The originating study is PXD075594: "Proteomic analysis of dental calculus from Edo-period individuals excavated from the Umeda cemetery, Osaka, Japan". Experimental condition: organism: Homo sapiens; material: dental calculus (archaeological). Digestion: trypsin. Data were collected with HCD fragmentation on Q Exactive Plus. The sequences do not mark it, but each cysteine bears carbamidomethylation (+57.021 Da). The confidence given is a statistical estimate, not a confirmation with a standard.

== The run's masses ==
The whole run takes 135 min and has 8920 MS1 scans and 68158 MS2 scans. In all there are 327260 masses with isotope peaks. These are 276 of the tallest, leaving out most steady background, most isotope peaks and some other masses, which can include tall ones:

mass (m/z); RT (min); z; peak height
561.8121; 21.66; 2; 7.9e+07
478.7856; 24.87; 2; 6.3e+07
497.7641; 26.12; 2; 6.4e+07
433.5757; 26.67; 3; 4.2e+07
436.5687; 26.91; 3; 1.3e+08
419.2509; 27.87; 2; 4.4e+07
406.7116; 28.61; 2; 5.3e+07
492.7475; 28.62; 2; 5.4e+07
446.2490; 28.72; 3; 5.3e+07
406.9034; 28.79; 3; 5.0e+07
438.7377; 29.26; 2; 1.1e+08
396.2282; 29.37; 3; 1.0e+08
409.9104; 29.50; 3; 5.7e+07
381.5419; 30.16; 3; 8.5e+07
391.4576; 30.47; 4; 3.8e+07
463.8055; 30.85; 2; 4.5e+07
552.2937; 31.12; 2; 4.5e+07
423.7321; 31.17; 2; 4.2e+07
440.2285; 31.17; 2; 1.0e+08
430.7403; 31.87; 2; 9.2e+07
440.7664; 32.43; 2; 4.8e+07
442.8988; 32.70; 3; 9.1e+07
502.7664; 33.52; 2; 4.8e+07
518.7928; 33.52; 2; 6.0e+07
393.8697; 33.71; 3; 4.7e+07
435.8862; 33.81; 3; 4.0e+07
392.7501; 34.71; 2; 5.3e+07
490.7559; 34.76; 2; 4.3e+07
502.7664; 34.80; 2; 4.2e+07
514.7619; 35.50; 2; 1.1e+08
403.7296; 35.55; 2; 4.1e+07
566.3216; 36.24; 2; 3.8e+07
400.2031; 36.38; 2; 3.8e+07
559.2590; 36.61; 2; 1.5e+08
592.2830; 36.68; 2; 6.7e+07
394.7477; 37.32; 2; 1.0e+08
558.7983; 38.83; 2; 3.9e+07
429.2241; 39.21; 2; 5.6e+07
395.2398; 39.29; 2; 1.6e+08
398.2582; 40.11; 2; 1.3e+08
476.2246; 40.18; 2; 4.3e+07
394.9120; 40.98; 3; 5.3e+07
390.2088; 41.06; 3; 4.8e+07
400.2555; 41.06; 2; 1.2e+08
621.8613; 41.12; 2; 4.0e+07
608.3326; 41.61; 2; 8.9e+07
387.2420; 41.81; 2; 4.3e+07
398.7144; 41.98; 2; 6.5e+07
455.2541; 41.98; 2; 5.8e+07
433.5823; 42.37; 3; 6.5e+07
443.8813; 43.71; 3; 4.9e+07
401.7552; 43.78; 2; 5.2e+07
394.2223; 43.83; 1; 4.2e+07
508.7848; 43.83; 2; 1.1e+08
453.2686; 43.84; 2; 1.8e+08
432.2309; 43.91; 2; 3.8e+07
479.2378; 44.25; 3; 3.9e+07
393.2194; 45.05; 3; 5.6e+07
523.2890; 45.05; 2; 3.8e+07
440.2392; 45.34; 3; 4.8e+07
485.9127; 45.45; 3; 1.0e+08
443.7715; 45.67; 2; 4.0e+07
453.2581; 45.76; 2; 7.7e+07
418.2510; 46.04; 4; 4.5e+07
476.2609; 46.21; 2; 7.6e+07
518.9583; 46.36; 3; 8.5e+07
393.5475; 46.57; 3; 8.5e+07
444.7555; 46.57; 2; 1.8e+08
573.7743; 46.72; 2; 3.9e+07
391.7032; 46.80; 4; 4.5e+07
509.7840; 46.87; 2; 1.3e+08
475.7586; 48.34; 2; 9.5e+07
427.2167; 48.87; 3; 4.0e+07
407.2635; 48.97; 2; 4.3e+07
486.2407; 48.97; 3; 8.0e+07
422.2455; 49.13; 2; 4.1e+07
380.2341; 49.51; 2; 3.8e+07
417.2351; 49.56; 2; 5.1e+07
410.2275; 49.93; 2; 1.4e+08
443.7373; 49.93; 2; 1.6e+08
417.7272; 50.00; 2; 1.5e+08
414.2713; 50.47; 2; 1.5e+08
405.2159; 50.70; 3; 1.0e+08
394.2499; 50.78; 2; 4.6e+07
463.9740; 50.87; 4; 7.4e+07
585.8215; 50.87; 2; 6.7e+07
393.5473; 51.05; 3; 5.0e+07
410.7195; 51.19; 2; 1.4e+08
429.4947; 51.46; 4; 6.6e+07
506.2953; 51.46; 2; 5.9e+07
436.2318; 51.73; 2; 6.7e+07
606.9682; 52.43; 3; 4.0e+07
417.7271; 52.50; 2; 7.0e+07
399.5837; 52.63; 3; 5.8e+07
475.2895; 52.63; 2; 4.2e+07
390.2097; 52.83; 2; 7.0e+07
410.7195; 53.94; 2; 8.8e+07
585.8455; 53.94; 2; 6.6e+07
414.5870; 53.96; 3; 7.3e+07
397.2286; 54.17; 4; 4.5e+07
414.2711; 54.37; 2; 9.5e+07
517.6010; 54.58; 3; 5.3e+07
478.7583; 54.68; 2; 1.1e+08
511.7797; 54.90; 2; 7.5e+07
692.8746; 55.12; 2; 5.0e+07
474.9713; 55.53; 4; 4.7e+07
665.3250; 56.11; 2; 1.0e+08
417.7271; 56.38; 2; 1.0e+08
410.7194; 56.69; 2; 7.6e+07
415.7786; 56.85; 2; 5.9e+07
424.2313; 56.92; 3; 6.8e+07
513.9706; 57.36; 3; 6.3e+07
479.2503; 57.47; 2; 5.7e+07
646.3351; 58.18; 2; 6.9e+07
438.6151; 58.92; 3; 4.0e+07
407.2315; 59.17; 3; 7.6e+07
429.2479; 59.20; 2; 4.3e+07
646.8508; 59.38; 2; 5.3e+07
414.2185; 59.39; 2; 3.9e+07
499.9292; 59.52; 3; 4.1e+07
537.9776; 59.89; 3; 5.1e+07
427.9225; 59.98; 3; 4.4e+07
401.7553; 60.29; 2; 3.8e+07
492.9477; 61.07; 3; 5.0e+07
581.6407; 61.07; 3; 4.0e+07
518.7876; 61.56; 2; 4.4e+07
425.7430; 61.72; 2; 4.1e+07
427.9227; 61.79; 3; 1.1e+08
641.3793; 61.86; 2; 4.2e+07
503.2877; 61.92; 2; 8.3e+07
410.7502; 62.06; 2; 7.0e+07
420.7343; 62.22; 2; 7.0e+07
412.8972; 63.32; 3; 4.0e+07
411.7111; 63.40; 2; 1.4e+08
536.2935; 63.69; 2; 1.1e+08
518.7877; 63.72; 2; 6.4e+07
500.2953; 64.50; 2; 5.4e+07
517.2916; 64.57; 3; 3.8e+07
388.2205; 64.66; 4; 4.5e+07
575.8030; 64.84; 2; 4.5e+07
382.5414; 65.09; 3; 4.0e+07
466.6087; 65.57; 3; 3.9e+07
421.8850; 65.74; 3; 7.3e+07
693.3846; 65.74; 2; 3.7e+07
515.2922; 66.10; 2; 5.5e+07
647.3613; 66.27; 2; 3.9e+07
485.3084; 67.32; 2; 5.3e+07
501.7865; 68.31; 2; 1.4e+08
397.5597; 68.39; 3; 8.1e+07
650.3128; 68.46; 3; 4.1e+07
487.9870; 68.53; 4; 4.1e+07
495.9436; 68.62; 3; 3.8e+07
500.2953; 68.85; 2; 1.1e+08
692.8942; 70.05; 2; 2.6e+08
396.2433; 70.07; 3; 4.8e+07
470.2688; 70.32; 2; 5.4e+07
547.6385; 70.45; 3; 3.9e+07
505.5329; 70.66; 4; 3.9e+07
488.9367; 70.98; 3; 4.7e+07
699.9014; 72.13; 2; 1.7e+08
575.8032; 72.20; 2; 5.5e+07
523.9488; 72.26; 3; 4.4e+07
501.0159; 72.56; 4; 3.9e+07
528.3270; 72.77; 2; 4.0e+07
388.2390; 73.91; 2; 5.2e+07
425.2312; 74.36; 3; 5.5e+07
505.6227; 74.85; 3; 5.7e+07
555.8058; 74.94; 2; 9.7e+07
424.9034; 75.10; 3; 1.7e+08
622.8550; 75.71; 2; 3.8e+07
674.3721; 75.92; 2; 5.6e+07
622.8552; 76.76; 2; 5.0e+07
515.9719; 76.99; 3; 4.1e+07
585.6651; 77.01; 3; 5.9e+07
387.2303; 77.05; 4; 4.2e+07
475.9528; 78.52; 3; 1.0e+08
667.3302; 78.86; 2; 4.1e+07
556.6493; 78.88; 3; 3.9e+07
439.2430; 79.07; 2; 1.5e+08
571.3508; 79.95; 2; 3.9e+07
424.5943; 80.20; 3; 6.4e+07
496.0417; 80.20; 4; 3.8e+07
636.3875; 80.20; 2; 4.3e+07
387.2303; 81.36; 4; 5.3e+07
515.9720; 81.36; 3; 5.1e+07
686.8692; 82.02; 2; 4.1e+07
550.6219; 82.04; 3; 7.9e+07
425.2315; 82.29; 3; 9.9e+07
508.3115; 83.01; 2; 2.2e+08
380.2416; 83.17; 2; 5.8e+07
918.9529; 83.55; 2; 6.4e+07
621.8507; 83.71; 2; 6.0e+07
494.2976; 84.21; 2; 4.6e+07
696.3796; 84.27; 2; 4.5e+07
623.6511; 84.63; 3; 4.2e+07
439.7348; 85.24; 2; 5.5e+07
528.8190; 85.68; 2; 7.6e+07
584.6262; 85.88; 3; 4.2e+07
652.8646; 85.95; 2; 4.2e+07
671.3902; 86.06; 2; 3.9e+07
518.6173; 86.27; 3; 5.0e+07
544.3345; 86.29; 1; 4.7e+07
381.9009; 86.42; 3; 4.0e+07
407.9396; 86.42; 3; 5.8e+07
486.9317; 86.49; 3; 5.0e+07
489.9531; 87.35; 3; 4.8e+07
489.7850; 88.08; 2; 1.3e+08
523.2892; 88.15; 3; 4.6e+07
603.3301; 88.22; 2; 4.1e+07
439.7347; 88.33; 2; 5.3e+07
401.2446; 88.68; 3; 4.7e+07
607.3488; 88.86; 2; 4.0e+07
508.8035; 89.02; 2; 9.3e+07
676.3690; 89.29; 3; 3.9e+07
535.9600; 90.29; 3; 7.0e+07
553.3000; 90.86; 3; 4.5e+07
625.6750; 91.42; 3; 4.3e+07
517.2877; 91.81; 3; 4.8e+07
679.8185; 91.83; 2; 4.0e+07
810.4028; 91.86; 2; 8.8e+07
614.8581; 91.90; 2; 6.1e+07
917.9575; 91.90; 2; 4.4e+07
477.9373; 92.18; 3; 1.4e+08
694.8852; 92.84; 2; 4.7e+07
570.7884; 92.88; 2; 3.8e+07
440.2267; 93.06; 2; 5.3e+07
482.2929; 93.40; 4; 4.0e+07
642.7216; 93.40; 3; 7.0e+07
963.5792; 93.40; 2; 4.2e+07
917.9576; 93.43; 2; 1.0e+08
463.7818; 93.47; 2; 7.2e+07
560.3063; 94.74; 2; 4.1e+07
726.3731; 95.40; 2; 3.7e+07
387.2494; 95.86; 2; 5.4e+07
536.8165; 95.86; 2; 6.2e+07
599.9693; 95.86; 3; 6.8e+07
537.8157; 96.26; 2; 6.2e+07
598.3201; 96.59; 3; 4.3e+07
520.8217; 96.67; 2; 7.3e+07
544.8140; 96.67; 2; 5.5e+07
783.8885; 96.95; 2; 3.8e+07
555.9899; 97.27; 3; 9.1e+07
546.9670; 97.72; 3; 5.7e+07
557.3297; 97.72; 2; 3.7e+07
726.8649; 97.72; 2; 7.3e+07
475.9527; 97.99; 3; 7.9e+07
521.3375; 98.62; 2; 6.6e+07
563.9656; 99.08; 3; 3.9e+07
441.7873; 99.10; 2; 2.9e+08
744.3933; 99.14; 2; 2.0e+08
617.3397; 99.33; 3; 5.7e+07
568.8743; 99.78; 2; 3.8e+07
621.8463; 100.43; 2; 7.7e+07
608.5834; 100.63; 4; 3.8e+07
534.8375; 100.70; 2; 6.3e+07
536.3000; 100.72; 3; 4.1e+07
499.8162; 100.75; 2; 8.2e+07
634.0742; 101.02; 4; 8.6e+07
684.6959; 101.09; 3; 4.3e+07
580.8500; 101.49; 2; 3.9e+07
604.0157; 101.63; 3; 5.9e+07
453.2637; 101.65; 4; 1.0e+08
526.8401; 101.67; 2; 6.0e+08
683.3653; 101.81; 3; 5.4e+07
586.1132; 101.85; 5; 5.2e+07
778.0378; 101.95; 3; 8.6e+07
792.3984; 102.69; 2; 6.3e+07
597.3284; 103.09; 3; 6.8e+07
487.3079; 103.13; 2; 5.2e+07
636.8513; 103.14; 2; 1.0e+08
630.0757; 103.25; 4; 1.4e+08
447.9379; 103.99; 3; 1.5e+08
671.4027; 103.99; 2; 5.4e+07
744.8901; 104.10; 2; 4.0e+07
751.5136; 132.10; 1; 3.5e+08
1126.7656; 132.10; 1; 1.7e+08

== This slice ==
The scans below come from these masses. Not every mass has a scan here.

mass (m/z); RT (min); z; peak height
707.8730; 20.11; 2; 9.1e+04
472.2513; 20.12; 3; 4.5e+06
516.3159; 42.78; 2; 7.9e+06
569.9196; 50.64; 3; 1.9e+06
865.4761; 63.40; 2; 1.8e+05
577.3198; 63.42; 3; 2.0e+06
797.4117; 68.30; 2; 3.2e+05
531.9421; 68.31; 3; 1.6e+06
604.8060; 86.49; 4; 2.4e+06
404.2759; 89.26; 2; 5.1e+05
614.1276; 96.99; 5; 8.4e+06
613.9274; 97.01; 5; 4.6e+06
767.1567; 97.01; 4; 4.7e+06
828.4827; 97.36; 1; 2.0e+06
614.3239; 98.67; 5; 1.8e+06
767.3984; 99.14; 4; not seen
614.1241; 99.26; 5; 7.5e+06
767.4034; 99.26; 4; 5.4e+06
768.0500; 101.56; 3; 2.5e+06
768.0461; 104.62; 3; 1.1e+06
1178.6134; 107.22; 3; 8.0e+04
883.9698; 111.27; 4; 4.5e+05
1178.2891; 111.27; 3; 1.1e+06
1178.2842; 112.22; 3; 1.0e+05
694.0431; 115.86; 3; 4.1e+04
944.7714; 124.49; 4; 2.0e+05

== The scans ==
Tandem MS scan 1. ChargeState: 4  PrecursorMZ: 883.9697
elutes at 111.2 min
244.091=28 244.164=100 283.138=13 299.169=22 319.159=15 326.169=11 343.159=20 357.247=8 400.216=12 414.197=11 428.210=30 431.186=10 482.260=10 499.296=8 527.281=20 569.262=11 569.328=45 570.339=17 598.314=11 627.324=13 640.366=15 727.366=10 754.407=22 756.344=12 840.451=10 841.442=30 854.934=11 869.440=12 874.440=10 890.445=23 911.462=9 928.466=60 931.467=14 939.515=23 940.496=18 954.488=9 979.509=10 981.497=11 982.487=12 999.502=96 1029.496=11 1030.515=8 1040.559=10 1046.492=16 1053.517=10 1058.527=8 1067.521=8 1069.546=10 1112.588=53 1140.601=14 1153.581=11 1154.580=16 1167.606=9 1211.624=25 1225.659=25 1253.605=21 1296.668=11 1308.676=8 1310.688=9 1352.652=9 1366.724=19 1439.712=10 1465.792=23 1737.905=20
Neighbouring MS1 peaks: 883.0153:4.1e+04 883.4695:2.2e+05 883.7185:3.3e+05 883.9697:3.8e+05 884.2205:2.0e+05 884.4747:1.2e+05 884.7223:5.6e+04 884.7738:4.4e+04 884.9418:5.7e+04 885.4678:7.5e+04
Sequences that fit:
#1 ALNEVAADDVRVLVTGNPANTNALIASSNAPDIPK with an M+2 precursor (very high)
Labelled peaks: 244.091 internal NE, 244.164 y2+, 283.138 internal NPA, 299.169 b3+, 326.169 internal PDI, 343.159 internal NEV, 357.247 y3+, 400.216 a4+, 414.197 internal NEVA, 428.210 b4+, 527.281 b5+, 569.262 internal PANTNA, 569.328 y5+, 598.314 b6+, 627.324 b12++, 640.366 y6+, 754.407 y7+, 841.442 y8+, 928.466 y9+, 954.488 y19++, 981.497 y10-H2O+, 982.487 y10-NH3+, 999.502 y10+, 1112.588 y11+, 1153.581 b23++, 1154.580 b11+, 1225.659 y12+, 1366.724 b13+, 1465.792 b14+, 1737.905 b17+

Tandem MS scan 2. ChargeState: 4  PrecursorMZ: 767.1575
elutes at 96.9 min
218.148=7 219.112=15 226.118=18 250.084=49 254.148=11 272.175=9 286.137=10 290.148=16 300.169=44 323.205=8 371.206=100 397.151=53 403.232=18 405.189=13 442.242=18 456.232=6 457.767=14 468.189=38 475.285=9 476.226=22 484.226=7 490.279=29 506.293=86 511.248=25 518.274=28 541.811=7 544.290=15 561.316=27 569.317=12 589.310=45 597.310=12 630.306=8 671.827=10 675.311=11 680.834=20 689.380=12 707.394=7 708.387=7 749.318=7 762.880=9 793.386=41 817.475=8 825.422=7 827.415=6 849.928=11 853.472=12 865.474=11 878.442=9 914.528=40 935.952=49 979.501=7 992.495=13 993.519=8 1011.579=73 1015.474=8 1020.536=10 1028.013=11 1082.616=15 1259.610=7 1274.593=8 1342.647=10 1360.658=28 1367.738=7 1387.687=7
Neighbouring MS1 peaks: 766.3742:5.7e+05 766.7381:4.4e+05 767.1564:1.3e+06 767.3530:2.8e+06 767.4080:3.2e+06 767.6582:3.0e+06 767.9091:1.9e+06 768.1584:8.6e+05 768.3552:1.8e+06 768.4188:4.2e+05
Sequences that fit:
#1 FAQHLLDRDYTPQIGDIAPPKVDVASAK (very high)
Labelled peaks: 218.148 y2+, 219.112 b2+, 226.118 internal PQ, 286.137 internal IGD, 323.205 internal PPK, 456.232 a4+, 457.767 y9++, 475.285 y5+, 484.226 b4+, 506.293 y10++, 511.248 internal PQIGD, 541.811 y11++, 569.317 y17+++, 597.310 b5+, 630.306 b10++, 671.827 b11-H2O++, 680.834 b11++, 689.380 y7+, 793.386 b13++, 817.475 y8+, 825.422 b7+, 849.928 b14++, 853.472 y17++, 878.442 b15++, 914.528 y9+, 935.952 b16++, 992.495 b17++, 1011.579 y10+, 1028.013 b18++, 1082.616 y11+, 1259.610 b10+, 1342.647 b11-H2O+, 1360.658 b11+, 1367.738 y14+

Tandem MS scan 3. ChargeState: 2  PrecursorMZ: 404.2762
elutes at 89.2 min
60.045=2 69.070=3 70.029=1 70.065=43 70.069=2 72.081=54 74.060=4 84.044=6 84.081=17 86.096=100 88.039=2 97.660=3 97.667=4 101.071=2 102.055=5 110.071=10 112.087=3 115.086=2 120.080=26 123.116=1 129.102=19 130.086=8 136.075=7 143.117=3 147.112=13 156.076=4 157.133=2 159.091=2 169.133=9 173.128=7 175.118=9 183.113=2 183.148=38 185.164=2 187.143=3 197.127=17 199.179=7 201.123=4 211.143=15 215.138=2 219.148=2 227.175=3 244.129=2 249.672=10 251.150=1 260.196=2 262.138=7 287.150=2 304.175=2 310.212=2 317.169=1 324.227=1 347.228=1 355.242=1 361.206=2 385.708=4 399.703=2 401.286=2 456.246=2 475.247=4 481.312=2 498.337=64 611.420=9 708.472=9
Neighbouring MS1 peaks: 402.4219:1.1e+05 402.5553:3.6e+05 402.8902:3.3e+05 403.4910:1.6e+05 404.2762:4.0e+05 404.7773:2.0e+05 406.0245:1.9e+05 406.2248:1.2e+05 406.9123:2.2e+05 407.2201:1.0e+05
Sequences that fit:
#1 VPIPLLR (high)
Labelled peaks: 70.065 imm. P, 72.081 imm. V, 86.096 imm. L/I, 112.087 imm. R-NH3, 169.133 a2+, 175.118 y1+, 183.148 internal PI-CO, 197.127 b2+, 199.179 internal LL-CO, 211.143 internal PI, 227.175 internal LL, 249.672 y4++, 310.212 b3+, 324.227 internal IPL, 401.286 y3+, 481.312 y4-NH3+, 498.337 y4+, 611.420 y5+, 708.472 y6+

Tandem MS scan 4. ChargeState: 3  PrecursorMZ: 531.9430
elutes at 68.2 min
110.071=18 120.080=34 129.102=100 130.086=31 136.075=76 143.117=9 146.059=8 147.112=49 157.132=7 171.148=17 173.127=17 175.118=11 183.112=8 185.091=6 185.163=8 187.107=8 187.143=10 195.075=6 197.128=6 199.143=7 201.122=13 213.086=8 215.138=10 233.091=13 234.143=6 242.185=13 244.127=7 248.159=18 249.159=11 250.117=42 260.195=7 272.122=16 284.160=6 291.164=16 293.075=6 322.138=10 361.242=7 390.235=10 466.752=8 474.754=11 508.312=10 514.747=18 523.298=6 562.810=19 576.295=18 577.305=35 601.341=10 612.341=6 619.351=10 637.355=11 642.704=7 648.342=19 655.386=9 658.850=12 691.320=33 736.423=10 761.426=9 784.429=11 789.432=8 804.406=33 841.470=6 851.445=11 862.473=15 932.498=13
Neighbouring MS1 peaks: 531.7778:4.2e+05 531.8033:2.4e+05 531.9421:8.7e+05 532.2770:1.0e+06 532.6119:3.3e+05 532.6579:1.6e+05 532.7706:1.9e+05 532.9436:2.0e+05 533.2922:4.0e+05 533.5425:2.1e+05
Sequences that fit:
#1 NYDGVLKIDGEVGSK (very high)
Labelled peaks: 129.102 y1-H2O+, 130.086 y1-NH3+, 136.075 imm. Y, 147.112 y1+, 187.107 y4-NH3++, 234.143 y2+, 244.127 internal VGS, 250.117 a2+, 272.122 internal DGV, 291.164 y3+, 390.235 y4+, 466.752 y9++, 523.298 y10++, 576.295 y6+, 601.341 y12++, 658.850 y13++, 691.320 y7+, 804.406 y8+, 932.498 y9+

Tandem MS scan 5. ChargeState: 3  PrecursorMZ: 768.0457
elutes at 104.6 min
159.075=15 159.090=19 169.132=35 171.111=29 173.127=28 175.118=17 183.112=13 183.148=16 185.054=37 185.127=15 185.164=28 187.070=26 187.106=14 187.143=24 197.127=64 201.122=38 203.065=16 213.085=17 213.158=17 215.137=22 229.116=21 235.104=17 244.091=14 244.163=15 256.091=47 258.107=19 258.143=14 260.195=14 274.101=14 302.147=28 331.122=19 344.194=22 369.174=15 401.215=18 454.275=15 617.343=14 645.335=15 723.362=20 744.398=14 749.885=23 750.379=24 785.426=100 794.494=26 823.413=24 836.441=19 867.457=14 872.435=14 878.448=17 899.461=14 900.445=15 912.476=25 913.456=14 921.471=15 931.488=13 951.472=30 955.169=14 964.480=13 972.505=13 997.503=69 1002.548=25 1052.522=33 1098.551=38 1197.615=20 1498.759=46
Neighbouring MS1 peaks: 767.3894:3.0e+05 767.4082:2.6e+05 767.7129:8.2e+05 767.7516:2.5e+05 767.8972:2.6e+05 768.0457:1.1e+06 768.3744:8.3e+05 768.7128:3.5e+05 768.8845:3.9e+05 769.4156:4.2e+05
Sequences that fit:
#1 N[Deamidated]SAGEPVFPGFVTPDPAYHGLK with an M+1 precursor (high)
Labelled peaks: 185.054 b2-H2O+, 203.065 b2+, 256.091 b3-H2O+, 258.107 internal AGE, 260.195 y2+, 274.101 b3+, 302.147 internal FPG, 331.122 b4+, 344.194 internal PVF, 401.215 internal VFPG, 454.275 y4+, 617.343 y5+, 645.335 internal PVFPGF, 749.885 y14++, 785.426 y7+, 823.413 y15++, 900.445 y8+, 912.476 y17-H2O++, 921.471 y17++, 997.503 y9+, 1098.551 y10+, 1197.615 y11+, 1498.759 y14+

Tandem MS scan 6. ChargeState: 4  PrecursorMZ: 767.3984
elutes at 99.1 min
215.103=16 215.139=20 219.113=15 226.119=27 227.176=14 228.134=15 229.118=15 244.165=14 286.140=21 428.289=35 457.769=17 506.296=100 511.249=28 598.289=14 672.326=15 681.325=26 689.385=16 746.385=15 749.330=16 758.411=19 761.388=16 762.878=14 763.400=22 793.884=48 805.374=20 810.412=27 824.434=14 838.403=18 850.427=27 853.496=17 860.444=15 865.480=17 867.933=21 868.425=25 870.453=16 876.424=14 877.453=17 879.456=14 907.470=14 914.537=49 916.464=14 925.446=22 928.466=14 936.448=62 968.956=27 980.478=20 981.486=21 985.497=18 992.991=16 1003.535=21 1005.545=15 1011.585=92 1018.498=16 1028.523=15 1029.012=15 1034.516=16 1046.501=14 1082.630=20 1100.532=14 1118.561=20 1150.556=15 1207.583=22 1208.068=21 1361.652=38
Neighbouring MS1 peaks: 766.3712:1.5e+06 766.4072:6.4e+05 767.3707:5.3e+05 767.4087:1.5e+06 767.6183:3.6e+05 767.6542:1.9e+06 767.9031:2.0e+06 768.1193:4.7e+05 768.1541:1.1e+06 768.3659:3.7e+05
Against scan 2, this peptide measures about 0.96 Da heavier. Shared peaks include scan 2's b2+, y7+, y9+, y9++, y10+, y10++ and y11+. Moved by the same mass, divided by the ion's charge: that scan's b11++ to 681.325, b13++ to 793.884, b14++ to 850.427, b16++ to 936.448, b17++ to 992.991.
Sequences that fit:
#1 FAQ[Deamidated]HLLDRDYTPQIGDIAPPKVDVASAK (high)
Labelled peaks: 215.103 internal VD, 219.113 b2+, 226.119 internal PQ, 227.176 internal LL, 229.118 internal LD, 286.140 internal IGD, 457.769 y9++, 506.296 y10++, 511.249 internal PQIGD, 672.326 b11-H2O++, 681.325 b11++, 689.385 y7+, 793.884 b13++, 850.427 b14++, 914.537 y9+, 936.448 b16++, 992.991 b17++, 1011.585 y10+, 1028.523 b18++, 1082.630 y11+, 1361.652 b11+

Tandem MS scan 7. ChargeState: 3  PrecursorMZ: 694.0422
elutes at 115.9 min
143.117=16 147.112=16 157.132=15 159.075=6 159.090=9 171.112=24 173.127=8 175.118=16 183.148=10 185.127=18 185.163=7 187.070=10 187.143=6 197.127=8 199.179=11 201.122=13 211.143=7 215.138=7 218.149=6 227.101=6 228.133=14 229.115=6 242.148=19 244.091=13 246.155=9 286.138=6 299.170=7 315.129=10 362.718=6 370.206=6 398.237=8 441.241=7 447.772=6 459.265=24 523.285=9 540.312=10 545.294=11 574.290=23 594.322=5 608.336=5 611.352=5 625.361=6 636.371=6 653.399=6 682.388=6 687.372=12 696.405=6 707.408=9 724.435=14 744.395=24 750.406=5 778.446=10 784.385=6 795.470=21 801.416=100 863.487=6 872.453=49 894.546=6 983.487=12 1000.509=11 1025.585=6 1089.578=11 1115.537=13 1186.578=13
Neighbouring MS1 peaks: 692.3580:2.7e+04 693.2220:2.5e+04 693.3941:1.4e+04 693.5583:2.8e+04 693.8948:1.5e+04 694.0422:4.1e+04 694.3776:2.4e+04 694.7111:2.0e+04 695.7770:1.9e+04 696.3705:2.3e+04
Sequences that fit:
#1 VAALNALAAVADQAGGLDNVAR (very high)
Labelled peaks: 143.117 a2+, 157.132 internal AL-CO, 159.075 internal AD-CO, 171.112 b2+, 175.118 y1+, 185.127 internal AL, 187.070 internal AD, 201.122 internal LD-CO, 228.133 internal LN, 229.115 internal LD, 242.148 b3+, 244.091 internal DQ, 246.155 y2+, 286.138 internal VAD, 299.170 internal ALN, 315.129 internal ADQ, 370.206 internal AALN, 459.265 y4+, 523.285 b6-NH3+, 540.312 b6+, 574.290 y5+, 636.371 b7-NH3+, 653.399 b7+, 687.372 y6+, 707.408 b8-NH3+, 724.435 b8+, 744.395 y7+, 778.446 b9-NH3+, 784.385 y8-NH3+, 795.470 b9+, 801.416 y8+, 872.453 y9+, 983.487 y10-NH3+, 1000.509 y10+, 1115.537 y11+, 1186.578 y12+

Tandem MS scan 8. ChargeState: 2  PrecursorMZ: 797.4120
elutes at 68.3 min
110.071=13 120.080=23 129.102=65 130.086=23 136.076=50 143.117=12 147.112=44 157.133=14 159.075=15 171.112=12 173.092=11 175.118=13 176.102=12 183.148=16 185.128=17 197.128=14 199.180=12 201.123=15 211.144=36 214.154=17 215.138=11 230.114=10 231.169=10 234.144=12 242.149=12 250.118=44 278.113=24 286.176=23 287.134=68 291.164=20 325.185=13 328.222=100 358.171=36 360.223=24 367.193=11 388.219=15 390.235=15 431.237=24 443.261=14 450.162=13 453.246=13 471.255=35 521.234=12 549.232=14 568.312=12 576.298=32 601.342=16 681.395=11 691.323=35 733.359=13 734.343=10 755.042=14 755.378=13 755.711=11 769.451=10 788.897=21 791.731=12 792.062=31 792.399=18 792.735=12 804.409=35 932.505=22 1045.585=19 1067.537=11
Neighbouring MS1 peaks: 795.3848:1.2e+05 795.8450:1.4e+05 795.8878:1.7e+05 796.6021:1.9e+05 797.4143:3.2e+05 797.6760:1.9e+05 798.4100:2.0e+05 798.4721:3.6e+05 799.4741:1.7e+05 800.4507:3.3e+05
The same neutral mass as scan 4, in a different charge state and at about the same time. Shared peaks include that scan's y2+, y3+, y4+, y6+, y7+, y8+, y9+ and y12++.
Sequences that fit:
#1 NYDGVLKIDGEVGSK (very high)
Labelled peaks: 129.102 y1-H2O+, 130.086 y1-NH3+, 136.076 imm. Y, 147.112 y1+, 234.144 y2+, 250.118 a2+, 278.113 b2+, 291.164 y3+, 390.235 y4+, 450.162 b4+, 521.234 a5+, 549.232 b5+, 576.298 y6+, 601.342 y12++, 691.323 y7+, 788.897 precursor-NH3++, 804.409 y8+, 932.505 y9+, 1045.585 y10+

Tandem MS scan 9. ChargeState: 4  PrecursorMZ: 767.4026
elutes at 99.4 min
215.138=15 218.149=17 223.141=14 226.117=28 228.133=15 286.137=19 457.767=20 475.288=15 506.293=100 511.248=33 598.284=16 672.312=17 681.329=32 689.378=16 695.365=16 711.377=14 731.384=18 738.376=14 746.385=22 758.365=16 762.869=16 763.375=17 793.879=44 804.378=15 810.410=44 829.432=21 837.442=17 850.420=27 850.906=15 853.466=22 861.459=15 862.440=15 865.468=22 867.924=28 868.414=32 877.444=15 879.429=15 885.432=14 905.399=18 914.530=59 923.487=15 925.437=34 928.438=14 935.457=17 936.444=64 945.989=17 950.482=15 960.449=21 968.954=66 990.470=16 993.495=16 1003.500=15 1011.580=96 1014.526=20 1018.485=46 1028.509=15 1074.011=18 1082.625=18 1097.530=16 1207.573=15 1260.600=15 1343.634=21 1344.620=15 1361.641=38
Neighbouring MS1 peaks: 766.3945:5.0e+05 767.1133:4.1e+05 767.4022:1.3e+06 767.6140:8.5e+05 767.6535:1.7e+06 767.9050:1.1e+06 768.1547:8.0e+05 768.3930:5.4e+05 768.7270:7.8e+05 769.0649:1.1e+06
Same precursor as scan 6 and at about the same time. Shared peaks include scan 6's b16++, b18++, y7+, y9+, y9++, y10+, y10++ and y11+.
Sequences that fit:
#1 FAQ[Deamidated]HLLDRDYTPQIGDIAPPKVDVASAK (high)
Labelled peaks: 218.149 y2+, 226.117 internal PQ, 286.137 internal IGD, 457.767 y9++, 475.288 y5+, 506.293 y10++, 511.248 internal PQIGD, 672.312 b11-H2O++, 681.329 b11++, 689.378 y7+, 711.377 b6+, 793.879 b13++, 850.420 b14++, 853.466 y17++, 861.459 y24+++, 914.530 y9+, 936.444 b16++, 950.482 b26+++, 1011.580 y10+, 1028.509 b18++, 1082.625 y11+, 1097.530 b9+, 1260.600 b10+, 1343.634 b11-H2O+, 1344.620 b11-NH3+, 1361.641 b11+

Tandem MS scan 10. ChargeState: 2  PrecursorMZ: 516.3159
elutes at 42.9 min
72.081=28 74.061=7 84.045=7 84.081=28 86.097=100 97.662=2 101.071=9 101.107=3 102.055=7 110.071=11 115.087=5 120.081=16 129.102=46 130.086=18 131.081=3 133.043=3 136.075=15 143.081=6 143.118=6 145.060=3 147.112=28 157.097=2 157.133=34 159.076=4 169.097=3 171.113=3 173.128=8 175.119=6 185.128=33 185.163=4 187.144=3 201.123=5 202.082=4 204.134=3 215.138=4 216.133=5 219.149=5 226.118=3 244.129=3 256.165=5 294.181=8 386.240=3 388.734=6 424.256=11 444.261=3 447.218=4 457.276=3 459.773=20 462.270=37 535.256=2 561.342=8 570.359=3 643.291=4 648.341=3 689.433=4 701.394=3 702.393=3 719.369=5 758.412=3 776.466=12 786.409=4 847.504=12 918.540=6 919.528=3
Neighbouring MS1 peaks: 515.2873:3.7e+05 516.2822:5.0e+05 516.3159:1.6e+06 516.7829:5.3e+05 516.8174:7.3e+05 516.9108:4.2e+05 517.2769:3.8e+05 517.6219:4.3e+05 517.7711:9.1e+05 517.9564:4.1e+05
Sequences that fit:
#1 IAASKVPAFK (very high)
Labelled peaks: 72.081 imm. V, 84.081 imm. K-NH3, 86.097 imm. L/I, 101.107 imm. K, 115.087 internal AA-CO, 120.081 imm. F, 129.102 y1-H2O+, 130.086 y1-NH3+, 131.081 internal AS-CO, 143.081 internal AA, 147.112 y1+, 157.133 a2+, 159.076 internal AS, 169.097 internal PA, 185.128 b2+, 216.133 internal SK, 256.165 b3+, 294.181 y2+, 386.240 internal ASKV, 388.734 y7++, 424.256 y8++, 444.261 y4-H2O+, 459.773 y9++, 462.270 y4+, 561.342 y5+, 570.359 b6+, 689.433 y6+, 776.466 y7+, 847.504 y8+, 918.540 y9+

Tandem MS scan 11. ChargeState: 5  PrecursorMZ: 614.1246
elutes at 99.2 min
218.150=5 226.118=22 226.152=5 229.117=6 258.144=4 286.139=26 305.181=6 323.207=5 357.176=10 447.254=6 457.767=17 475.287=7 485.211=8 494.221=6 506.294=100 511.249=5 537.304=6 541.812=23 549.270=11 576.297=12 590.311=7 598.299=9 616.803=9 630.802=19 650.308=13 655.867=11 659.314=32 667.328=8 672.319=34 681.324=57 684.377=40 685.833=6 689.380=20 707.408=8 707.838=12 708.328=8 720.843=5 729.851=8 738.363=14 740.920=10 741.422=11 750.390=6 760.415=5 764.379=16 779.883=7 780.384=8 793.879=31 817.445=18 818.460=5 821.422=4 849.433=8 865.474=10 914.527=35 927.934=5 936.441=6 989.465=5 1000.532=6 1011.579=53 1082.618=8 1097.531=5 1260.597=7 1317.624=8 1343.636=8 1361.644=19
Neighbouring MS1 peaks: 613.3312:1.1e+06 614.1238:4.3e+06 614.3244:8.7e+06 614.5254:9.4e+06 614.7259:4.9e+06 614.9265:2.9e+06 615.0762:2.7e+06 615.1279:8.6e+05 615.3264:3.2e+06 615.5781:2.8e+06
The same neutral mass as scan 9, at another charge and at about the same time. Shared peaks include scan 9's y2+, y5+, y7+, y9+, y9++, y10+, y10++ and y11+.
Sequences that fit:
#1 FAQ[Deamidated]HLLDRDYTPQIGDIAPPKVDVASAK (high)
Labelled peaks: 218.150 y2+, 226.118 internal PQ, 226.152 internal PK, 229.117 internal LD, 258.144 internal VAS, 286.139 internal IGD, 305.181 y3+, 323.207 internal PPK, 357.176 internal GDIA, 457.767 y9++, 475.287 y5+, 485.211 b4+, 506.294 y10++, 511.249 internal PQIGD, 537.304 internal PPKVD, 541.812 y11++, 549.270 b9++, 590.311 y6+, 598.299 b5+, 630.802 b10++, 655.867 y13++, 672.319 b11-H2O++, 681.324 b11++, 684.377 y14++, 689.380 y7+, 720.843 b12-H2O++, 729.851 b12++, 740.920 y15++, 741.422 y15++ 13C, 793.879 b13++, 914.527 y9+, 927.934 b16-NH3++, 936.441 b16++, 1011.579 y10+, 1082.618 y11+, 1097.531 b9+, 1260.597 b10+, 1343.636 b11-H2O+, 1361.644 b11+

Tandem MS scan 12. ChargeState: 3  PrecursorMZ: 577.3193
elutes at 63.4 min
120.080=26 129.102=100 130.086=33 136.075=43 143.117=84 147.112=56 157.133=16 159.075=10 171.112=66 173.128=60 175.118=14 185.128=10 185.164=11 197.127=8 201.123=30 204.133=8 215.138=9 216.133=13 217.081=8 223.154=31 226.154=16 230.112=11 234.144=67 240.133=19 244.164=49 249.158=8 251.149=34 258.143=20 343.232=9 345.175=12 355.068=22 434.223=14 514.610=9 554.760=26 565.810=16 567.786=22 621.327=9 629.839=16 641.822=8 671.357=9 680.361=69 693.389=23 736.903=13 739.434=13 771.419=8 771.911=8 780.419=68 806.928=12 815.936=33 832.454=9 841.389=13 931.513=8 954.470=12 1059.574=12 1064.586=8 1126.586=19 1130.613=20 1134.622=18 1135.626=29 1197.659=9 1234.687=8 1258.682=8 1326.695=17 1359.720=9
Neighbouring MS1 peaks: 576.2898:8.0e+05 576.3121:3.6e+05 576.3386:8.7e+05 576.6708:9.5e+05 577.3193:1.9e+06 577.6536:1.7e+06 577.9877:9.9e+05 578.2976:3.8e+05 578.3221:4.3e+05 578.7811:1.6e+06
Sequences that fit:
#1 VASLTQAQVREIAESK (very high)
Labelled peaks: 129.102 y1-H2O+, 130.086 y1-NH3+, 143.117 a2+, 147.112 y1+, 157.133 internal IA-CO, 159.075 internal AS, 171.112 b2+, 173.128 internal SL-CO, 185.128 internal IA, 197.127 internal LT-H2O, 201.123 internal SL, 215.138 internal LT, 216.133 y2-H2O+, 217.081 internal ES, 230.112 internal TQ, 234.144 y2+, 240.133 b3-H2O+, 258.143 b3+, 345.175 y3-H2O+, 434.223 y4+, 565.810 y10++, 621.327 y11-NH3++, 629.839 y11++, 671.357 y12-H2O++, 680.361 y12++, 736.903 y13++, 771.419 y14-H2O++, 771.911 y14-NH3++, 780.419 y14++, 806.928 y15-H2O++, 815.936 y15++, 832.454 y7+, 931.513 y8+, 1059.574 y9+, 1130.613 y10+, 1258.682 y11+, 1359.720 y12+

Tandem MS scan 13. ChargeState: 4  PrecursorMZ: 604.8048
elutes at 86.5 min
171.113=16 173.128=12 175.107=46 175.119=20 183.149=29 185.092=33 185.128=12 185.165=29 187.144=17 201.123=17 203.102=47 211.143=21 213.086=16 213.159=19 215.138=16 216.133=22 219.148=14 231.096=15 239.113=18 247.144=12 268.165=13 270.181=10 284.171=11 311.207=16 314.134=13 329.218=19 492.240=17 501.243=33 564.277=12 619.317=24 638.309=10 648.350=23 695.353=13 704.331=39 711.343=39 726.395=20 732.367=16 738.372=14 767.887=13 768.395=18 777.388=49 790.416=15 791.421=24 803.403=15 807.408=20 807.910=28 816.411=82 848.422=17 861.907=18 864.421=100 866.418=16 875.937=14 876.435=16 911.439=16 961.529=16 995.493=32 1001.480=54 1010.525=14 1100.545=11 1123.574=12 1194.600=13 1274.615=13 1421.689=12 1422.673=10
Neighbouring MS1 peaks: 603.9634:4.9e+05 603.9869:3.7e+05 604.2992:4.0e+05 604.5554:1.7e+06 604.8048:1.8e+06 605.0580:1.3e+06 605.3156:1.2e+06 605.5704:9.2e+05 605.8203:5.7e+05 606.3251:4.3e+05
Sequences that fit:
#1 TTETLTHPIFSSVHSETQMLR with an M+1 precursor (very high)
Labelled peaks: 175.107 a2+, 175.119 y1+, 183.149 internal PI-CO, 185.092 b2-H2O+, 187.144 internal TL-CO, 203.102 b2+, 211.143 internal PI, 213.086 internal TE-H2O, 215.138 internal TL, 231.096 internal TE, 239.113 internal TH, 314.134 b3-H2O+, 492.240 y8-H2O++, 501.243 y8++, 648.350 y5+, 695.353 y18+++, 711.343 y12++, 738.372 y19+++, 767.887 y13++, 768.395 y13++ 13C, 777.388 y6+, 807.408 y14-H2O++, 807.910 y14-H2O++ 13C, 816.411 y14++, 864.421 y7+, 875.937 y15-H2O++, 876.435 y15-NH3++, 1001.480 y8+, 1100.545 y9+, 1123.574 b10-H2O+, 1274.615 y11+, 1421.689 y12+

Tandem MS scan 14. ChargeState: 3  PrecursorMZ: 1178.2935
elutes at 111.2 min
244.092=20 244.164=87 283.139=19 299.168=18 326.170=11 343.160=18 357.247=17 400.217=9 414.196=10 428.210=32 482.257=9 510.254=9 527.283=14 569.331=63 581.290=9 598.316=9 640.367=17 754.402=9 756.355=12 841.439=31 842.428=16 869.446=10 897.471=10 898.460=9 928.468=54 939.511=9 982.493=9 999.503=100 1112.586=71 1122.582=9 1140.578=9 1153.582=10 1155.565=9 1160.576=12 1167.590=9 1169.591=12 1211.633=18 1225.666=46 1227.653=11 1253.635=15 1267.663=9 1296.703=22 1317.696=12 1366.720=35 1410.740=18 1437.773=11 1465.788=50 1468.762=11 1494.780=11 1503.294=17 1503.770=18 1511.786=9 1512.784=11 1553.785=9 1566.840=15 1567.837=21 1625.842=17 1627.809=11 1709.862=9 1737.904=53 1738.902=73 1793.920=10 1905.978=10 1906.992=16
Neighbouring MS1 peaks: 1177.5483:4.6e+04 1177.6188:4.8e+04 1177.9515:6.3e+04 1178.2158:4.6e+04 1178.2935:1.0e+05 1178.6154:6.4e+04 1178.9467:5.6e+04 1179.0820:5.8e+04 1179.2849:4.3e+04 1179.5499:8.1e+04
Sequences that fit:
#1 ALNEVAADDVRVLVTGNPANTNALIASSNAPDIPK with an M+2 precursor (very high)
Labelled peaks: 244.092 internal NE, 244.164 y2+, 283.139 internal NPA, 299.168 b3+, 326.170 internal PDI, 343.160 internal NEV, 357.247 y3+, 400.217 a4+, 414.196 internal NEVA, 428.210 b4+, 510.254 b5-NH3+, 527.283 b5+, 569.331 y5+, 581.290 b6-NH3+, 598.316 b6+, 640.367 y6+, 754.402 y7+, 841.439 y8+, 869.446 b17++, 897.471 y18++, 928.468 y9+, 999.503 y10+, 1112.586 y11+, 1153.582 b23++, 1225.666 y12+, 1253.635 b12+, 1296.703 y13+, 1366.720 b13+, 1410.740 y14+, 1465.788 b14+, 1494.780 y15-NH3+, 1511.786 y15+, 1512.784 y15+ 13C, 1566.840 b15+, 1567.837 b15+ 13C, 1625.842 y16+, 1737.904 b17+, 1738.902 b17+ 13C, 1793.920 y18+, 1905.978 b19+, 1906.992 b19+ 13C

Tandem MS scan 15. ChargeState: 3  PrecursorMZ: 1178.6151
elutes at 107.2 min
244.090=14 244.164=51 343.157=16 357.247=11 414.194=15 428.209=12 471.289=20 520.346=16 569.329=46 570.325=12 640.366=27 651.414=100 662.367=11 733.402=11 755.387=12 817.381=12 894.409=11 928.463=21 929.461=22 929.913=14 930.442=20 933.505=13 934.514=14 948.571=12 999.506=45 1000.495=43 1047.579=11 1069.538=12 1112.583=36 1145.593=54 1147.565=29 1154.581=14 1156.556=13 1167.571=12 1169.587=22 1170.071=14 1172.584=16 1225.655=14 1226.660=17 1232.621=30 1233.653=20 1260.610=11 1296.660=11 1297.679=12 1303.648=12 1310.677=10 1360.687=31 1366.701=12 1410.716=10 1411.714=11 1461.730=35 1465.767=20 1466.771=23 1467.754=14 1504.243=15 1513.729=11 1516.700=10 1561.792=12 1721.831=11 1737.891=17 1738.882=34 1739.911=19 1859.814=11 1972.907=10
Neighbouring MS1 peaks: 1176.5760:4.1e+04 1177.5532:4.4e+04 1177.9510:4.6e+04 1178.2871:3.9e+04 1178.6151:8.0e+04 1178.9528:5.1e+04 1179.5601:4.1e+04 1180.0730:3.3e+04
Sequences that fit:
#1 ALNEVAADDVRVLVTGNPANTN[Deamidated]ALIASSNAPDIPK with an M+2 precursor (low)
#2 ALNEVAADDVRVLVTGN[Deamidated]PANTNALIASSNAPDIPK with an M+2 precursor (very low)
#3 ALNEVAADDVRVLVTGNPANTNALIASSN[Deamidated]APDIPK with an M+2 precursor (very low)
#4 ALNEVAADDVRVLVTGNPAN[Deamidated]TNALIASSNAPDIPK with an M+2 precursor (very low)
Labelled peaks (first sequence): 244.164 y2+, 343.157 internal NEV, 357.247 y3+, 414.194 internal NEVA, 428.209 b4+, 569.329 y5+, 640.366 y6+, 733.402 b14++, 928.463 y9+, 929.461 y9+ 13C, 999.506 y10+, 1112.583 y11+, 1154.581 b11+, 1225.655 y12+, 1226.660 y12+ 13C, 1366.701 b13+, 1411.714 y14+, 1465.767 b14+, 1466.771 b14+ 13C, 1467.754 y29++, 1737.891 b17+, 1738.882 b17+ 13C

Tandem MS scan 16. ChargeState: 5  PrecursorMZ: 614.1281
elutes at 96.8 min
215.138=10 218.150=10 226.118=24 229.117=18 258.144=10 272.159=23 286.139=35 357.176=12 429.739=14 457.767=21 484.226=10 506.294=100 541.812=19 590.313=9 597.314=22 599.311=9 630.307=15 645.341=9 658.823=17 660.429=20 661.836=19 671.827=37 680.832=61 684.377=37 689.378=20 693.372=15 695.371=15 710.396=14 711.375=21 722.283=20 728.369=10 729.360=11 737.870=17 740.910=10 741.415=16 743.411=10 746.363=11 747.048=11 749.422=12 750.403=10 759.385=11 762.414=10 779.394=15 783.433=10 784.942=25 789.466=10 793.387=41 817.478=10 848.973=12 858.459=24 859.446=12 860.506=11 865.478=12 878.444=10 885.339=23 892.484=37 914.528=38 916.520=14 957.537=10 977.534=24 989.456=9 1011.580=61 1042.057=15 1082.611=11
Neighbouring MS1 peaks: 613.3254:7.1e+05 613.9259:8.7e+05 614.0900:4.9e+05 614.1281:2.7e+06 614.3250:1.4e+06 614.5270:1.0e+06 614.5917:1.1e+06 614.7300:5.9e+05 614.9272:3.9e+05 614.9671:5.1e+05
Sequences that fit:
#1 FAQHLLDRDYTPQIGDIAPPKVDVASAK with an M+1 precursor (very high)
Labelled peaks: 218.150 y2+, 226.118 internal PQ, 229.117 internal LD, 258.144 internal VAS, 286.139 internal IGD, 357.176 internal GDIA, 457.767 y9++, 484.226 b4+, 506.294 y10++, 541.812 y11++, 590.313 y6+, 597.314 b5+, 630.307 b10++, 671.827 b11-H2O++, 680.832 b11++, 684.377 y14++, 689.378 y7+, 693.372 b6-NH3+, 710.396 b6+, 729.360 b12++, 740.910 y15++, 741.415 y15++ 13C, 793.387 b13++, 817.478 y8+, 878.444 b15++, 914.528 y9+, 1011.580 y10+, 1082.611 y11+

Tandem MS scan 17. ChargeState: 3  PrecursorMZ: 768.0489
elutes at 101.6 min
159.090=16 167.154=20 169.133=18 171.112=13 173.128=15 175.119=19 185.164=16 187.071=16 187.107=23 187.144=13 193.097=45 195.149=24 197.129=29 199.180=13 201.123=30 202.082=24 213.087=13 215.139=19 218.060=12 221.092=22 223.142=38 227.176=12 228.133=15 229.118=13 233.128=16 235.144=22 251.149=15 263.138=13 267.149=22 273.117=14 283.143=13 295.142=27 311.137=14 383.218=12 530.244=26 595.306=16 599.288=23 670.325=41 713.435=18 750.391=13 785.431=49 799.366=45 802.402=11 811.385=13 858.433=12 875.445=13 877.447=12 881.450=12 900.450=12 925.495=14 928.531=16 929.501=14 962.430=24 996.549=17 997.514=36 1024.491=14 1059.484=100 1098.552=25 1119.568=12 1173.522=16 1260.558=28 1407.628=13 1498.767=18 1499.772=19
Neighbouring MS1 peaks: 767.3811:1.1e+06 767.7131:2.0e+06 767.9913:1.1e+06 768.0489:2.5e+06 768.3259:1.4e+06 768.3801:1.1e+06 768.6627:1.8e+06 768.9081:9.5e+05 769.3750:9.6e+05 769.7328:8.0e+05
Sequences that fit:
#1 NSAGEPVFPGFVTPDPAYHGLK with an M+2 precursor (high)
Labelled peaks: 202.082 b2+, 273.117 b3+, 785.431 y7+, 900.450 y8+, 997.514 y9+, 1098.552 y10+, 1498.767 y14+, 1499.772 y14+ 13C

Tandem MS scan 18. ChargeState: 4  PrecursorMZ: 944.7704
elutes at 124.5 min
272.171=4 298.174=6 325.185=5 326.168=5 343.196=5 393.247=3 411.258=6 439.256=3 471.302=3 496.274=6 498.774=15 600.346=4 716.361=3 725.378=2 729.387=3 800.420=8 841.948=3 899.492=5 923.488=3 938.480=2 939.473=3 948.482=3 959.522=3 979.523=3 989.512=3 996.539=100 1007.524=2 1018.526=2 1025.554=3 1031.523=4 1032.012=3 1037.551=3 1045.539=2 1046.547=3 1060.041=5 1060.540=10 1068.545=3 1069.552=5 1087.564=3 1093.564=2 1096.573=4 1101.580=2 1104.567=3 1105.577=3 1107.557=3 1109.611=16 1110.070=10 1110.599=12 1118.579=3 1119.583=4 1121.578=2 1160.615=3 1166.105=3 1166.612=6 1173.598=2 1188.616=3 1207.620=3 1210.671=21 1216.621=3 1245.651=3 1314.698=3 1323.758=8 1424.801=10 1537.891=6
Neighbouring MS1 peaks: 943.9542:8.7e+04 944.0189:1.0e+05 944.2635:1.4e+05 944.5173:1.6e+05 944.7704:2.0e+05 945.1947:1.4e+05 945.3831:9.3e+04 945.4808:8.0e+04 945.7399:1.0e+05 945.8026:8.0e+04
Sequences that fit:
#1 QLTLGYGLALDQISARYTDGVLTLTIPVAEEAKPR with an M+3 precursor (high)
Labelled peaks: 272.171 y2+, 325.185 b3-H2O+, 326.168 b3-NH3+, 343.196 b3+, 411.258 internal TIPV, 439.256 b4-NH3+, 471.302 y4+, 496.274 b5-NH3+, 498.774 y9++, 600.346 y5+, 716.361 b7-NH3+, 729.387 y6+, 800.420 y7+, 899.492 y8+, 923.488 b17-H2O++, 979.523 y9-NH3+, 996.539 y9+, 1031.523 b19-H2O++, 1032.012 b19-NH3++, 1060.041 b20-H2O++, 1060.540 b20-NH3++, 1109.611 y10+, 1110.070 b21-NH3++, 1118.579 b21++, 1166.105 b22-H2O++, 1166.612 b22-NH3++, 1210.671 y11+, 1314.698 y24++, 1323.758 y12+, 1424.801 y13+, 1537.891 y14+

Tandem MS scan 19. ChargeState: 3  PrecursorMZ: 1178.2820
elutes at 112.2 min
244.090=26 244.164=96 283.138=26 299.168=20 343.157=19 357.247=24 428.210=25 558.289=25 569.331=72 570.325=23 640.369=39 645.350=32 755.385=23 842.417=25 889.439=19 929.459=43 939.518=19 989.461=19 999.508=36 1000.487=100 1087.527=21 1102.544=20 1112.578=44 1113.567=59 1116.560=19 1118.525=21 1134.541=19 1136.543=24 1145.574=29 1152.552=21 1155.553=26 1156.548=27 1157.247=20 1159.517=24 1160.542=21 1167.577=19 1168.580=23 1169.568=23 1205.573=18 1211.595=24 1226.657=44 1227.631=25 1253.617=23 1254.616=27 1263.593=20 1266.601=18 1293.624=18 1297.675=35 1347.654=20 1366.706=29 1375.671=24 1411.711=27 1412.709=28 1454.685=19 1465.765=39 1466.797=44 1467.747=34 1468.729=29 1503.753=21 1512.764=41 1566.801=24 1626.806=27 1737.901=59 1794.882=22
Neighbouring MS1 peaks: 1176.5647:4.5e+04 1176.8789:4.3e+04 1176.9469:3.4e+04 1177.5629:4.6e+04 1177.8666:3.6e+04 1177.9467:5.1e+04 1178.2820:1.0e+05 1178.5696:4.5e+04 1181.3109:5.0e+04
Sequences that fit:
#1 ALNEVAADDVRVLVTGNPANTNALIASSN[Deamidated]APDIPK with an M+1 precursor (high)
Labelled peaks: 244.090 internal NE, 244.164 y2+, 283.138 internal NPA, 299.168 b3+, 343.157 internal NEV, 357.247 y3+, 428.210 b4+, 569.331 y5+, 640.369 y6+, 755.385 y7+, 842.417 y8+, 889.439 y18-NH3++, 929.459 y9+, 1000.487 y10+, 1113.567 y11+, 1116.560 y33+++, 1136.543 b11-H2O+, 1226.657 y12+, 1253.617 b12+, 1254.616 b12+ 13C, 1297.675 y13+, 1366.706 b13+, 1411.711 y14+, 1412.709 y14+ 13C, 1465.765 b14+, 1467.747 y29++, 1512.764 y15+, 1626.806 y16+, 1737.901 b17+, 1794.882 y18+

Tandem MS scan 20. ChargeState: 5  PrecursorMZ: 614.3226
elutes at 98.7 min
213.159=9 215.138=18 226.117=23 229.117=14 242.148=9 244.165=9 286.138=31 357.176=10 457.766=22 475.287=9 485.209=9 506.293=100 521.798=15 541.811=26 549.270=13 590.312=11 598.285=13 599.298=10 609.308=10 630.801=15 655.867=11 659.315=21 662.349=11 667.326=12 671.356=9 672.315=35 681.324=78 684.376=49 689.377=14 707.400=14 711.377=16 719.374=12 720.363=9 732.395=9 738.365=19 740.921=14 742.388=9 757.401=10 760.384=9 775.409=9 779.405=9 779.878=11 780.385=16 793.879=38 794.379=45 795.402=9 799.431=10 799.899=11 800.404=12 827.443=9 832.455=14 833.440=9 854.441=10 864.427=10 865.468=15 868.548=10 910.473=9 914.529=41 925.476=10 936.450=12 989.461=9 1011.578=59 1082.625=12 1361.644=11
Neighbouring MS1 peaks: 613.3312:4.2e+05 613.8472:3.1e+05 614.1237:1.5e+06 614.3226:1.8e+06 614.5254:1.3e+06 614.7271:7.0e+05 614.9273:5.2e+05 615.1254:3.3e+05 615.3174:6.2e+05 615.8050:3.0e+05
Sequences that fit:
#1 FAQ[Deamidated]HLLDRDYTPQIGDIAPPKVDVASAK with an M+1 precursor (high)
Labelled peaks: 226.117 internal PQ, 229.117 internal LD, 242.148 internal QI, 286.138 internal IGD, 357.176 internal GDIA, 457.766 y9++, 475.287 y5+, 485.209 b4+, 506.293 y10++, 541.811 y11++, 549.270 b9++, 590.312 y6+, 630.801 b10++, 655.867 y13++, 672.315 b11-H2O++, 681.324 b11++, 684.376 y14++, 689.377 y7+, 711.377 b6+, 740.921 y15++, 793.879 b13++, 794.379 b13++ 13C, 914.529 y9+, 936.450 b16++, 1011.578 y10+, 1082.625 y11+, 1361.644 b11+

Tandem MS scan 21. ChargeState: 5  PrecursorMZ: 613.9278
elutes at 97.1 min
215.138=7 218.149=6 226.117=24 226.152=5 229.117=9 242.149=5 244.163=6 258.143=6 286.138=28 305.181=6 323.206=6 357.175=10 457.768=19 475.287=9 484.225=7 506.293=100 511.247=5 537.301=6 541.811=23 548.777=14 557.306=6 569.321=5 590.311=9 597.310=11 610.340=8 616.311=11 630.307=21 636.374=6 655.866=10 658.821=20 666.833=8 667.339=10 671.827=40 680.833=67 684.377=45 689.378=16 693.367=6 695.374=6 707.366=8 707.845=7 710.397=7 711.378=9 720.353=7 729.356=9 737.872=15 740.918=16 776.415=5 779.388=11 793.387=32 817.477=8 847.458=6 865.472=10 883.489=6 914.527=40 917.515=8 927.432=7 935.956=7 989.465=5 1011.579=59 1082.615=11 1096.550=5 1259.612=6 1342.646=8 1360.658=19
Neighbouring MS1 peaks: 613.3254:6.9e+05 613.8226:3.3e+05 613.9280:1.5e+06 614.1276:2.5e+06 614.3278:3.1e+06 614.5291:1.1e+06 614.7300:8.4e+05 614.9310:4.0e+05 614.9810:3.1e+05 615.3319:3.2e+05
Same neutral mass as scan 2, in a different charge state and at about the same time. Recurring here: scan 2's y8+, y9+, y9++, y10+, y10++, y11+, y11++ and y17+++.
Sequences that fit:
#1 FAQHLLDRDYTPQIGDIAPPKVDVASAK (very high)
Labelled peaks: 218.149 y2+, 226.117 internal PQ, 226.152 internal PK, 229.117 internal LD, 242.149 internal QI, 258.143 internal VAS, 286.138 internal IGD, 305.181 y3+, 323.206 internal PPK, 357.175 internal GDIA, 457.768 y9++, 475.287 y5+, 484.225 b4+, 506.293 y10++, 511.247 internal PQIGD, 537.301 internal PPKVD, 541.811 y11++, 548.777 b9++, 569.321 y17+++, 590.311 y6+, 597.310 b5+, 630.307 b10++, 655.866 y13++, 671.827 b11-H2O++, 680.833 b11++, 684.377 y14++, 689.378 y7+, 693.367 b6-NH3+, 710.397 b6+, 720.353 b12-H2O++, 729.356 b12++, 740.918 y15++, 793.387 b13++, 817.477 y8+, 914.527 y9+, 927.432 b16-NH3++, 935.956 b16++, 1011.579 y10+, 1082.615 y11+, 1096.550 b9+, 1259.612 b10+, 1342.646 b11-H2O+, 1360.658 b11+

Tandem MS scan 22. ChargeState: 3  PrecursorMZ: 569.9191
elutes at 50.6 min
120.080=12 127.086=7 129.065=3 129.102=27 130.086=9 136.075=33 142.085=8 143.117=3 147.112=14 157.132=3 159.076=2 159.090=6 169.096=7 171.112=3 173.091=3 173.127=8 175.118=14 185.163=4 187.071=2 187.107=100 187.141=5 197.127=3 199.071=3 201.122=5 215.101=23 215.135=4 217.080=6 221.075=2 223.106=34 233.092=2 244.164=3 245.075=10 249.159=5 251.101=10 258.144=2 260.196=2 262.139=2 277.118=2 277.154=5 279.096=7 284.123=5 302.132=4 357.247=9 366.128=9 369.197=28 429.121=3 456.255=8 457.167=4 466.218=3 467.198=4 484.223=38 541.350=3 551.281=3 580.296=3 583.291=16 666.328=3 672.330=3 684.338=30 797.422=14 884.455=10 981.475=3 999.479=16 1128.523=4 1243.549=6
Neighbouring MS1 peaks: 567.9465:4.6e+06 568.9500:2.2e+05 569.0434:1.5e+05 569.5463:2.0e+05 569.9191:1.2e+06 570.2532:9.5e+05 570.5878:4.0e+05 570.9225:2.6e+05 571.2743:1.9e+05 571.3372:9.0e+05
Sequences that fit:
#1 DVSYDEDSITVDGHR (very high)
Labelled peaks: 136.075 imm. Y, 173.127 internal SI-CO, 175.118 y1+, 187.107 a2+, 201.122 internal SI, 215.101 b2+, 217.080 internal DE-CO, 223.106 internal SY-CO, 233.092 internal SY-H2O, 245.075 internal DE, 251.101 internal SY, 279.096 internal YD, 284.123 b3-H2O+, 302.132 b3+, 366.128 internal SYD, 369.197 y3+, 466.218 y4-H2O+, 467.198 y4-NH3+, 484.223 y4+, 583.291 y5+, 666.328 y6-H2O+, 684.338 y6+, 797.422 y7+, 884.455 y8+, 981.475 y9-H2O+, 999.479 y9+, 1128.523 y10+, 1243.549 y11+

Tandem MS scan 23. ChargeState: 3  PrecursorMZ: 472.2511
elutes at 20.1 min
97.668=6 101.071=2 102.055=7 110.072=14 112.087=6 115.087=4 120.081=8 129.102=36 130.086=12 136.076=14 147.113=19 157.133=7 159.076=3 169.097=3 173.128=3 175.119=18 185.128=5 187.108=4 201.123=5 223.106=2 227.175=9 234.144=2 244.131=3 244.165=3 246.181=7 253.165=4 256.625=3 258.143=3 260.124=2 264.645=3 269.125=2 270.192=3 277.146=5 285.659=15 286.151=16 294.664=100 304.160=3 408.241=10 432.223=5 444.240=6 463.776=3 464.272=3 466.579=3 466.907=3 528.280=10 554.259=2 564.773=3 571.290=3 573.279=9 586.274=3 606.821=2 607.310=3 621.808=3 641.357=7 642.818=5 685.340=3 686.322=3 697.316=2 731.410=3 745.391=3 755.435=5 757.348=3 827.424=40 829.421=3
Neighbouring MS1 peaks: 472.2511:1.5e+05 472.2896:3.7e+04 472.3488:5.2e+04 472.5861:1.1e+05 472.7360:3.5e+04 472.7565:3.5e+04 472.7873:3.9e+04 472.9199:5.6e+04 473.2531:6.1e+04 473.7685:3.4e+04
Sequences that fit:
#1 LREELADQRER (very high)
Labelled peaks: 101.071 imm. Q, 102.055 imm. E, 112.087 imm. R-NH3, 157.133 internal LA-CO, 175.119 y1+, 185.128 internal LA, 253.165 b2-NH3+, 264.645 b4++, 270.192 b2+, 285.659 y4-H2O++, 286.151 y2-H2O+, 294.664 y4++, 304.160 y2+, 444.240 y7++, 466.579 precursor-NH3+++, 528.280 b4+, 564.773 y9-NH3++, 571.290 y4-NH3+, 573.279 y9++, 641.357 b5+, 642.818 y10-NH3++, 685.340 y5-H2O+, 686.322 y5-NH3+, 757.348 y6-NH3+, 827.424 b7+

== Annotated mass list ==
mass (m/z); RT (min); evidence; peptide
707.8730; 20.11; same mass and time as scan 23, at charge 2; LREELADQRER
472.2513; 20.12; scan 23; LREELADQRER
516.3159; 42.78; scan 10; IAASKVPAFK
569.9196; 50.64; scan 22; DVSYDEDSITVDGHR
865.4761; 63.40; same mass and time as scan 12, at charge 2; VASLTQAQVREIAESK
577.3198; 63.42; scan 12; VASLTQAQVREIAESK
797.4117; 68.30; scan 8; NYDGVLKIDGEVGSK
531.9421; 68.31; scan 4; NYDGVLKIDGEVGSK
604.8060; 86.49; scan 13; TTETLTHPIFSSVHSETQMLR with an M+1 precursor
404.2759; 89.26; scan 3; VPIPLLR
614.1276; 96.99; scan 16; FAQHLLDRDYTPQIGDIAPPKVDVASAK with an M+1 precursor
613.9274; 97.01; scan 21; FAQHLLDRDYTPQIGDIAPPKVDVASAK
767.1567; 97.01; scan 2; FAQHLLDRDYTPQIGDIAPPKVDVASAK
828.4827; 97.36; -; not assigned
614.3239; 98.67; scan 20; FAQ[Deamidated]HLLDRDYTPQIGDIAPPKVDVASAK with an M+1 precursor
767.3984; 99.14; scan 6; FAQ[Deamidated]HLLDRDYTPQIGDIAPPKVDVASAK
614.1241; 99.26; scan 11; FAQ[Deamidated]HLLDRDYTPQIGDIAPPKVDVASAK
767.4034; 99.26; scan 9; FAQ[Deamidated]HLLDRDYTPQIGDIAPPKVDVASAK
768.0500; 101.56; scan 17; NSAGEPVFPGFVTPDPAYHGLK with an M+2 precursor
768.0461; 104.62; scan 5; N[Deamidated]SAGEPVFPGFVTPDPAYHGLK with an M+1 precursor
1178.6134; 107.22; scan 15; ALNEVAADDVRVLVTGNPANTN[Deamidated]ALIASSNAPDIPK with an M+2 precursor (uncertain)
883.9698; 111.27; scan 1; ALNEVAADDVRVLVTGNPANTNALIASSNAPDIPK with an M+2 precursor
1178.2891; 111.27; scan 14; ALNEVAADDVRVLVTGNPANTNALIASSNAPDIPK with an M+2 precursor
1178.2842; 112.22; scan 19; ALNEVAADDVRVLVTGNPANTNALIASSN[Deamidated]APDIPK with an M+1 precursor
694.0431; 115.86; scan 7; VAALNALAAVADQAGGLDNVAR
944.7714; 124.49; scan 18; QLTLGYGLALDQISARYTDGVLTLTIPVAEEAKPR with an M+3 precursor